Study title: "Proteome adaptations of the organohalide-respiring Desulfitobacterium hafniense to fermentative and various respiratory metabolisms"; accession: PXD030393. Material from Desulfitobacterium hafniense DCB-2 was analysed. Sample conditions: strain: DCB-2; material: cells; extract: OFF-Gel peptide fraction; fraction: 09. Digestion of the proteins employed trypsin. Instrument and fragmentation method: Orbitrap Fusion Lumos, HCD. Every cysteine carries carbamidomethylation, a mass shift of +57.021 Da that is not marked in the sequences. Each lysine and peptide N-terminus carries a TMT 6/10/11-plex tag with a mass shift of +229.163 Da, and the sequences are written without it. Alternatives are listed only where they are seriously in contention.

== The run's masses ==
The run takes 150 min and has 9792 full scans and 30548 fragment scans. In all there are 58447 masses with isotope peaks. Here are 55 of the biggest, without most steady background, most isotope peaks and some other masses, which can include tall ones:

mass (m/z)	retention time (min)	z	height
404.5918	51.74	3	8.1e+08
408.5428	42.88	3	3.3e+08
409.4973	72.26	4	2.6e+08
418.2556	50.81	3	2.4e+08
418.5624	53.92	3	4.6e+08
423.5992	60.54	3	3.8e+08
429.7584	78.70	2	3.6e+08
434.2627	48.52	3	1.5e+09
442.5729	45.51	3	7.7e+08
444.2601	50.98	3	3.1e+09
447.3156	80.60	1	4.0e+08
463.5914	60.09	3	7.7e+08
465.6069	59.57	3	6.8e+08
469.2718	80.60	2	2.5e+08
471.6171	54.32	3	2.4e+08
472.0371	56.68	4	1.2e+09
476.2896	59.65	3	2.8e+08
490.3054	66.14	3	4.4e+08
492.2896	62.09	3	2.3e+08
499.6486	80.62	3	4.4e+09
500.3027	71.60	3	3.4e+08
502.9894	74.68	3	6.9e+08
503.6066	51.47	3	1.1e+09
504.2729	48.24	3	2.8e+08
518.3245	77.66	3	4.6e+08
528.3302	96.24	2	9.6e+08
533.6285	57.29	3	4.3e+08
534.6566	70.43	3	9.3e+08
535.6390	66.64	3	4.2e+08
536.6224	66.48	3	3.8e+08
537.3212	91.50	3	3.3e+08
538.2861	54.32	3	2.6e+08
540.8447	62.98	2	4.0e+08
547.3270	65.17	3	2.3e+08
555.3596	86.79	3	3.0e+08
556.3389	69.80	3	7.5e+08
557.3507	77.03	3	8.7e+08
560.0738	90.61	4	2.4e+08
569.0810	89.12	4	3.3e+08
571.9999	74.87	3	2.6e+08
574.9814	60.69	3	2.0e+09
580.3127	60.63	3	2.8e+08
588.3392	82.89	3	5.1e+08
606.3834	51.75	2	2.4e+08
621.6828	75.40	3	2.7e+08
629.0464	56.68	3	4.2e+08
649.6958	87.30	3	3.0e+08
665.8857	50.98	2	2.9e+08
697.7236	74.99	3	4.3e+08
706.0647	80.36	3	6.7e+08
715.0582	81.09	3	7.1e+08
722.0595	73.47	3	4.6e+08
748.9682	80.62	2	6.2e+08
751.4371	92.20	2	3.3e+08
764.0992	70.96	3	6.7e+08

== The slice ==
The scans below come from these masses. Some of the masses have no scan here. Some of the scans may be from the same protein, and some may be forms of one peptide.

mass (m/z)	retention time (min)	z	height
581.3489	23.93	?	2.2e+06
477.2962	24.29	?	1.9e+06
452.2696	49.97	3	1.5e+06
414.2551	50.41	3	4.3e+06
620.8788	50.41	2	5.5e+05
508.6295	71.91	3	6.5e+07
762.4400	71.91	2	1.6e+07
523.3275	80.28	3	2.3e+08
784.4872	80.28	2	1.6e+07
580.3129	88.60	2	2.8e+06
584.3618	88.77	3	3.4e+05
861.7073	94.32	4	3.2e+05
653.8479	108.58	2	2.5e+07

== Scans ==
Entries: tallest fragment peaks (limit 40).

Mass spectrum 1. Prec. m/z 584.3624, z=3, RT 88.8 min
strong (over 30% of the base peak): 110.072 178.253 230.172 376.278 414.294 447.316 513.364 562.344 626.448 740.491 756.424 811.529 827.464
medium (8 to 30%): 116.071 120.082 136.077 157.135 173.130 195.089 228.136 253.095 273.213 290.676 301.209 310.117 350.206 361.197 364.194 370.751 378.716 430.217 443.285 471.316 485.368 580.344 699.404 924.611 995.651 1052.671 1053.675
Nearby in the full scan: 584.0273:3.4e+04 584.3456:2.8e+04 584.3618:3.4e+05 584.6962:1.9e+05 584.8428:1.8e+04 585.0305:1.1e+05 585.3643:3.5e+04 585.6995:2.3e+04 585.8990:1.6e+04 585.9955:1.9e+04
Peak identities: 376.278 is y1 +K | 447.316 is y2 +A | 562.344 is y3 +D | 699.404 is y4 +H | 350.206 is y4++ | 756.424 is y5 +G | 378.716 is y5++ | 827.464 is y6 +A | 301.209 is b1 +A | 414.294 is b2 +L | 513.364 is b3 +V | 626.448 is b4 +L | 740.491 is b5 +N | 811.529 is b6 +A | 924.611 is b7 +I | 995.651 is b8 +A | 1052.671 is b9 +G | 273.213 is a1 | 485.368 is a3 | 195.089 is internal GH | 228.136 is internal LN | 253.095 is internal HD | 310.117 is internal GHD | 110.072 is immonium H | 230.172 is cleaved tag | 1053.675 is b9 M+1
Peptide: ALVLNAIAGHDAK
Conf.: firm, 99%
Lower-ranked matches: n/a

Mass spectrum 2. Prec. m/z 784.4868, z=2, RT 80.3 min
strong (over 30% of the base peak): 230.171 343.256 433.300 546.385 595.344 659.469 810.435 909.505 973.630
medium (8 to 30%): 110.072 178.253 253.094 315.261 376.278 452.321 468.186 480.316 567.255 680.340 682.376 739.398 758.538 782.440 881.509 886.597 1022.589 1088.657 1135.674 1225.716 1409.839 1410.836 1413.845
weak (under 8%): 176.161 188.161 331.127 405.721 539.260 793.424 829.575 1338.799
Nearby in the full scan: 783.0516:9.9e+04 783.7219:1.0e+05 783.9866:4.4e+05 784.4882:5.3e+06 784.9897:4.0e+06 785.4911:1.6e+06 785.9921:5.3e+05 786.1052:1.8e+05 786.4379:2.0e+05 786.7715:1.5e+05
Peak identities: 376.278 is y1 +K | 433.300 is y2 +G | 546.385 is y3 +L | 659.469 is y4 +L | 758.538 is y5 +V | 829.575 is y6 +A | 886.597 is y7 +G | 973.630 is y8 +S | 1088.657 is y9 +D | 1225.716 is y10 +H | 343.256 is b1 +L | 480.316 is b2 +H | 595.344 is b3 +D | 682.376 is b4 +S | 739.398 is b5 +G | 810.435 is b6 +A | 405.721 is b6++ | 909.505 is b7 +V | 1022.589 is b8 +L | 1135.674 is b9 +L | 315.261 is a1 | 452.321 is a2 | 782.440 is a6 | 881.509 is a7 | 253.094 is internal HD | 331.127 is internal DSGA | 110.072 is immonium H | 230.171 is cleaved tag
Peptide: LHDSGAVLLGK
Conf.: firm, 99%
Lower-ranked matches: n/a

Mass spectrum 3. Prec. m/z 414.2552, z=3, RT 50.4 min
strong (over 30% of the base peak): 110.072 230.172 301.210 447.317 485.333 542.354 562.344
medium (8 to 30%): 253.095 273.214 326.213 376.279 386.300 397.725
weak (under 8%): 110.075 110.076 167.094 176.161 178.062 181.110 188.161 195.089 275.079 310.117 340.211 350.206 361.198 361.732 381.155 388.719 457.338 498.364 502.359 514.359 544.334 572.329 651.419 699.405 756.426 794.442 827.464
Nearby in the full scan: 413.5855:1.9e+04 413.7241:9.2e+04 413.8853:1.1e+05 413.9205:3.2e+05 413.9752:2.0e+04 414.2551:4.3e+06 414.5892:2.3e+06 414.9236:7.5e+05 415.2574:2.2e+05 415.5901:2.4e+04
Relative to scan 1, the neutral mass is about 510.32 Da lighter. Shared peaks include scan 1's b1, y1, y2, y3, y4, y4++, y5 and y6. Shifted by that mass: that scan's b8 to 485.333 (b3 here), b9 to 542.354 (b4 here).
Peak identities: 376.279 is y1 +K | 447.317 is y2 +A | 562.344 is y3 +D | 699.405 is y4 +H | 350.206 is y4++ | 756.426 is y5 +G | 827.464 is y6 +A | 301.210 is b1 +A | 485.333 is b3 +IA | 542.354 is b4 +G | 340.211 is b5++ +H | 794.442 is b6 +D | 397.725 is b6++ | 544.334 is y3-H2O | 388.719 is b6-H2O++ | 273.214 is a1 | 386.300 is a2 | 457.338 is a3 | 514.359 is a4 | 167.094 is internal GH-CO | 195.089 is internal GH | 253.095 is internal HD | 310.117 is internal GHD | 381.155 is internal AGHD | 110.072 is immonium H | 230.172 is cleaved tag
Peptide: AIAGHDAK
Conf.: firm, 99%
Lower-ranked matches: n/a

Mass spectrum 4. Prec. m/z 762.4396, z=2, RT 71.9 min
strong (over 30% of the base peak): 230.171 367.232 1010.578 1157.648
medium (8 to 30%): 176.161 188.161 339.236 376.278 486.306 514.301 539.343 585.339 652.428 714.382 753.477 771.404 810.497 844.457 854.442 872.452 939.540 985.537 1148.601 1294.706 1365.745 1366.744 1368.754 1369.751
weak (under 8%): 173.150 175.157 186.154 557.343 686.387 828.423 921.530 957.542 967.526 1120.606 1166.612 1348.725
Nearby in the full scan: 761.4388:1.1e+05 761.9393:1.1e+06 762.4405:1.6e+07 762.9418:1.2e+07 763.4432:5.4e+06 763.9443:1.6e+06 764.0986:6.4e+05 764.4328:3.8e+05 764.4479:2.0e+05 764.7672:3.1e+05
Peak identities: 376.278 is y1 +K | 539.343 is y2 +Y | 652.428 is y3 +L | 753.477 is y4 +T | 810.497 is y5 +G | 939.540 is y6 +E | 1010.578 is y7 +A | 1157.648 is y8 +F | 367.232 is b1 +H | 514.301 is b2 +F | 585.339 is b3 +A | 714.382 is b4 +E | 771.404 is b5 +G | 872.452 is b6 +T | 985.537 is b7 +L | 1148.601 is b8 +Y | 921.530 is y6-H2O | 854.442 is b6-H2O | 967.526 is b7-H2O | 339.236 is a1 | 486.306 is a2 | 557.343 is a3 | 686.387 is a4 | 844.457 is a6 | 957.542 is a7 | 1120.606 is a8 | 230.171 is cleaved tag
Peptide: HFAEGTLYK
Conf.: firm, 99%
Lower-ranked matches: n/a

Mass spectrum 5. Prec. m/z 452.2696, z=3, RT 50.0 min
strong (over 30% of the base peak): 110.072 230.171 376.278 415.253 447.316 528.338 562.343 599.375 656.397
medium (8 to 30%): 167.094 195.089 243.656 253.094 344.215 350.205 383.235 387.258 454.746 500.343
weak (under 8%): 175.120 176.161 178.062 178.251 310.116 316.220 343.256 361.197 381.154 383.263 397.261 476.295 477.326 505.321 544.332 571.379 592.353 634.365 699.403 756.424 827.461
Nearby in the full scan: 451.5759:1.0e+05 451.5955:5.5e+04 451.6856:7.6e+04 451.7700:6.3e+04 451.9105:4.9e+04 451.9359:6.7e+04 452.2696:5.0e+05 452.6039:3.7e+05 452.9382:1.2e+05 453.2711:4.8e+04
Compared with scan 3, this peptide measures about 114.04 Da heavier. Recurring here: that scan's y1, y2, y3, y4, y4++, y5 and y6. Shifted by that mass, divided by the ion's charge: that scan's b1 to 415.253 (b2 here), b3 to 599.375 (b4 here), b4 to 656.397 (b5 here), b6++ to 454.746 (b7++ here).
Peak identities: 376.278 is y1 +K | 447.316 is y2 +A | 562.343 is y3 +D | 699.403 is y4 +H | 350.205 is y4++ | 756.424 is y5 +G | 827.461 is y6 +A | 344.215 is b1 +N | 415.253 is b2 +A | 528.338 is b3 +I | 599.375 is b4 +A | 656.397 is b5 +G | 454.746 is b7++ +HD | 544.332 is y3-H2O | 316.220 is a1 | 387.258 is a2 | 500.343 is a3 | 571.379 is a4 | 167.094 is internal GH-CO | 195.089 is internal GH | 253.094 is internal HD | 310.116 is internal GHD | 381.154 is internal AGHD | 110.072 is immonium H | 230.171 is cleaved tag
Peptide: NAIAGHDAK
Conf.: firm, 99%
Lower-ranked matches: n/a

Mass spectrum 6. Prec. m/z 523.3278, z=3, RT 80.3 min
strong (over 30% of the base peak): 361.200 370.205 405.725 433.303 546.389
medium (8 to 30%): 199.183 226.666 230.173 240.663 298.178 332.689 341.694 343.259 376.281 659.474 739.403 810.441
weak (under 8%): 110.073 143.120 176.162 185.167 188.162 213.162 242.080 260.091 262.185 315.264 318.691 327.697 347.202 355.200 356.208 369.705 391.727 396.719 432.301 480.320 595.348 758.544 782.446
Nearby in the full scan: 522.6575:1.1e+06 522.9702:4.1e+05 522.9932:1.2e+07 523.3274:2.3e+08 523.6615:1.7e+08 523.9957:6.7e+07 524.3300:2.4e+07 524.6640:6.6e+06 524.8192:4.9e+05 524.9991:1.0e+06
The same neutral mass as scan 2, at another charge and at about the same time. The peaks in common include scan 2's b5, b6, b6++, y1, y2, y3, y4 and y5.
Peak identities: 376.281 is y1 +K | 433.303 is y2 +G | 546.389 is y3 +L | 659.474 is y4 +L | 758.544 is y5 +V | 343.259 is b1 +L | 480.320 is b2 +H | 240.663 is b2++ | 595.348 is b3 +D | 298.178 is b3++ | 341.694 is b4++ +S | 739.403 is b5 +G | 370.205 is b5++ | 810.441 is b6 +A | 405.725 is b6++ | 332.689 is b4-H2O++ | 361.200 is b5-H2O++ | 396.719 is b6-H2O++ | 315.264 is a1 | 782.446 is a6 | 185.167 is internal VL-CO | 213.162 is internal VL | 242.080 is internal DSG-H2O | 260.091 is internal DSG | 110.073 is immonium H | 230.173 is cleaved tag
Peptide: LHDSGAVLLGK
Conf.: firm, 99%
Lower-ranked matches: n/a

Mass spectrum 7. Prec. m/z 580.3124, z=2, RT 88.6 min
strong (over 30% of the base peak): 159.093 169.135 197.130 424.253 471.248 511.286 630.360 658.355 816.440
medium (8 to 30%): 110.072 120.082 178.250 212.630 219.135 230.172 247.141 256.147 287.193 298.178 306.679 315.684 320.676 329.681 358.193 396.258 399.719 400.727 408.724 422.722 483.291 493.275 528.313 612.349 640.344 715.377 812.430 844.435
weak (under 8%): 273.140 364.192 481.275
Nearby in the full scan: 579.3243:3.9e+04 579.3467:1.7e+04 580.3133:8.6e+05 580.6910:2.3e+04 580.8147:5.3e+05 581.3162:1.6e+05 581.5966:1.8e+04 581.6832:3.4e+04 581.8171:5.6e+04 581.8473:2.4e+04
Peak identities: 219.135 is y2 +VT | 287.193 is b1 +G | 424.253 is b2 +H | 511.286 is b3 +S | 658.355 is b4 +F | 329.681 is b4++ | 844.435 is b5 +W | 422.722 is b5++ | 471.248 is b6++ +P | 298.178 is y3-H2O | 493.275 is b3-H2O | 640.344 is b4-H2O | 320.676 is b4-H2O++ | 396.258 is a2 | 483.291 is a3 | 630.360 is a4 | 816.440 is a5 | 169.135 is internal PV-CO | 197.130 is internal PV | 110.072 is immonium H | 120.082 is immonium F | 159.093 is immonium W | 230.172 is cleaved tag
Peptide: GHSFWPVT
Conf.: firm, 98%
Lower-ranked matches: n/a

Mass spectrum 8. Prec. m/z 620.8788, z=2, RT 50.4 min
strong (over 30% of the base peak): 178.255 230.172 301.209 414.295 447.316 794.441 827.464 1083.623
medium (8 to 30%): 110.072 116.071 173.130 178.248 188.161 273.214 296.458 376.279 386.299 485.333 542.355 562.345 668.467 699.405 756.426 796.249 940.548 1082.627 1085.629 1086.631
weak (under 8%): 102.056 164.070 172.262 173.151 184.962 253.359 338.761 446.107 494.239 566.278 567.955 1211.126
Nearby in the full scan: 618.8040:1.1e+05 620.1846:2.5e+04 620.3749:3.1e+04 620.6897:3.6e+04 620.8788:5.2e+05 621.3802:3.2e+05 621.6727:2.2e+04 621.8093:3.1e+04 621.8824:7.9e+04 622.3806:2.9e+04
Same neutral mass as scan 3, at another charge and at about the same time. The peaks in common include scan 3's b4, b6, y1, y2, y3, y4, y5 and y6.
Peak identities: 376.279 is y1 +K | 447.316 is y2 +A | 562.345 is y3 +D | 699.405 is y4 +H | 756.426 is y5 +G | 827.464 is y6 +A | 940.548 is y7 +I | 301.209 is b1 +A | 414.295 is b2 +I | 485.333 is b3 +A | 542.355 is b4 +G | 794.441 is b6 +HD | 273.214 is a1 | 386.299 is a2 | 110.072 is immonium H | 230.172 is cleaved tag
Peptide: AIAGHDAK
Conf.: firm, 99%
Lower-ranked matches: n/a

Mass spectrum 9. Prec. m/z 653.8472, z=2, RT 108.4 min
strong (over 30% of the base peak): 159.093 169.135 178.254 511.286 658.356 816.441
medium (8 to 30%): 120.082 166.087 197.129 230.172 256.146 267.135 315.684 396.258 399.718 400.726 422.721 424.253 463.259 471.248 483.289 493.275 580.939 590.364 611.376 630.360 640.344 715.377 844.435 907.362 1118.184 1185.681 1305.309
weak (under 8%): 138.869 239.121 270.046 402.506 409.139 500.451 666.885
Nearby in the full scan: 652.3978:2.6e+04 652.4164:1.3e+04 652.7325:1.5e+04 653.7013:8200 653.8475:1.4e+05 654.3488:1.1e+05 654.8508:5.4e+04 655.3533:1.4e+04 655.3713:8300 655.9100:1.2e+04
Relative to scan 7, the neutral mass is about 147.07 Da heavier. Shared peaks include scan 7's b2, b3, b4, b5, b5++ and b6++.
Peak identities: 166.087 is y1 +F | 267.135 is y2 +T | 463.259 is y4 +PV | 424.253 is b2 +GH | 511.286 is b3 +S | 658.356 is b4 +F | 844.435 is b5 +W | 422.721 is b5++ | 471.248 is b6++ +P | 493.275 is b3-H2O | 640.344 is b4-H2O | 396.258 is a2 | 483.289 is a3 | 630.360 is a4 | 816.441 is a5 | 169.135 is internal PV-CO | 197.129 is internal PV | 120.082 is immonium F | 159.093 is immonium W | 230.172 is cleaved tag
Peptide: GHSFWPVTF
Conf.: firm, 99%
Lower-ranked matches: n/a

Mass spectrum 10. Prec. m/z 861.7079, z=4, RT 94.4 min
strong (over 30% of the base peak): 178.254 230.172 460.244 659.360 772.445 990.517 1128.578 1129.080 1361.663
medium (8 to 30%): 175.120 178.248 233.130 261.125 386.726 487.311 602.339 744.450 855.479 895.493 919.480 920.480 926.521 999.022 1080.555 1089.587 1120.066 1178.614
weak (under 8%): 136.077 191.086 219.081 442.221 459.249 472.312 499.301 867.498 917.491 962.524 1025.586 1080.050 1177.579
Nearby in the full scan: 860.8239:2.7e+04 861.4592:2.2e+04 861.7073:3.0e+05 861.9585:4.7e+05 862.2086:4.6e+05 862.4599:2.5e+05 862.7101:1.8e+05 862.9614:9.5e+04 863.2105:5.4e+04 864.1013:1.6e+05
Peak identities: 175.120 is y1 +R | 459.249 is y3 +HF | 920.480 is y7 | 1177.579 is y9 +QE | 1361.663 is y11 +PS | 1080.050 is y15++ | 1128.578 is y16++ +P | 487.311 is b3 +TGV | 602.339 is b4 +D | 659.360 is b5 +G | 772.445 is b6 +L | 919.480 is b7 +M[Oxidation] | 990.517 is b8 +A | 1089.587 is b9 +V | 442.221 is y3-NH3 | 1120.066 is y16-NH3++ | 855.479 is b7-CH4SO | 926.521 is b8-CH4SO | 1025.586 is b9-CH4SO | 744.450 is a6 | 962.524 is a8 | 191.086 is internal M[Oxidation]A-CO | 219.081 is internal M[Oxidation]A | 233.130 is internal PY-CO | 261.125 is internal PY | 472.312 is internal NK | 895.493 is internal PYYNK | 136.077 is immonium Y | 230.172 is cleaved tag | 1080.555 is y15++ M+1
Peptide: TGVDGLM[Oxidation]AVVPYYNKPSQEGLYQHFR
Conf.: firm, 99%
Lower-ranked matches: n/a

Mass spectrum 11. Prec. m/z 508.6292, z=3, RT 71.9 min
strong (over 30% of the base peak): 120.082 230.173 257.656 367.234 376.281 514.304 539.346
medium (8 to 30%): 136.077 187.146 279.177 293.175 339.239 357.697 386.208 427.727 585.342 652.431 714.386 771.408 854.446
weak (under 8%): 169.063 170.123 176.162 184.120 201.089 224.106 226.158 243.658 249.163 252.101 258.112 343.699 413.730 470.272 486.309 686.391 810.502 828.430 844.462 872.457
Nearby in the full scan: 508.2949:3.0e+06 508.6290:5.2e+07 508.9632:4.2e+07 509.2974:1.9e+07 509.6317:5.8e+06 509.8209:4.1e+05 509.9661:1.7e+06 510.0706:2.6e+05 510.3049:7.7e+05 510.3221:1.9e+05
Same neutral mass as scan 4, at another charge and at about the same time. The peaks in common include that scan's b3, b4, b5, b6, y1, y2, y3 and y5.
Peak identities: 376.281 is y1 +K | 539.346 is y2 +Y | 652.431 is y3 +L | 810.502 is y5 +GT | 470.272 is y6++ +E | 367.234 is b1 +H | 184.120 is b1++ | 514.304 is b2 +F | 257.656 is b2++ | 585.342 is b3 +A | 293.175 is b3++ | 714.386 is b4 +E | 357.697 is b4++ | 771.408 is b5 +G | 386.208 is b5++ | 872.457 is b6 +T | 854.446 is b6-H2O | 427.727 is b6-H2O++ | 339.239 is a1 | 486.309 is a2 | 686.391 is a4 | 844.462 is a6 | 201.089 is internal AE | 258.112 is internal AEG | 120.082 is immonium F | 136.077 is immonium Y | 230.173 is cleaved tag
Peptide: HFAEGTLYK
Conf.: firm, 99%
Lower-ranked matches: n/a

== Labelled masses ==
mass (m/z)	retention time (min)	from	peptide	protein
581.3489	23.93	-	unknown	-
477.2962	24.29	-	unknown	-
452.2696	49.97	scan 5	NAIAGHDAK	gatA
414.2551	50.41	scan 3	AIAGHDAK	gatA
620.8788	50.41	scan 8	AIAGHDAK	gatA
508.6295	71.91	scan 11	HFAEGTLYK	gatA
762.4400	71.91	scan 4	HFAEGTLYK	gatA
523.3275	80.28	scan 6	LHDSGAVLLGK	gatA
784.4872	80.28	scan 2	LHDSGAVLLGK	gatA
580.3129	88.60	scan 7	GHSFWPVT	nuoB
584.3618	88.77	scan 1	ALVLNAIAGHDAK	gatA
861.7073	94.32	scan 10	TGVDGLM[Oxidation]AVVPYYNKPSQEGLYQHFR	dapA
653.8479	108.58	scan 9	GHSFWPVTF	nuoB

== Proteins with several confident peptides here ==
- Scans 1, 2, 3, 4, 5, 6, 8 and 11: 5 peptides of Glutamyl-tRNA(Gln) amidotransferase subunit A (gatA, B8FP46). These scans cover residues 111-121, 224-236 and 459-467 of its 491 residues.
- Scans 7 and 9: 2 peptides of NADH-quinone oxidoreductase subunit B (nuoB, B8FRK6). These scans cover residues 34-42 of its 173 residues.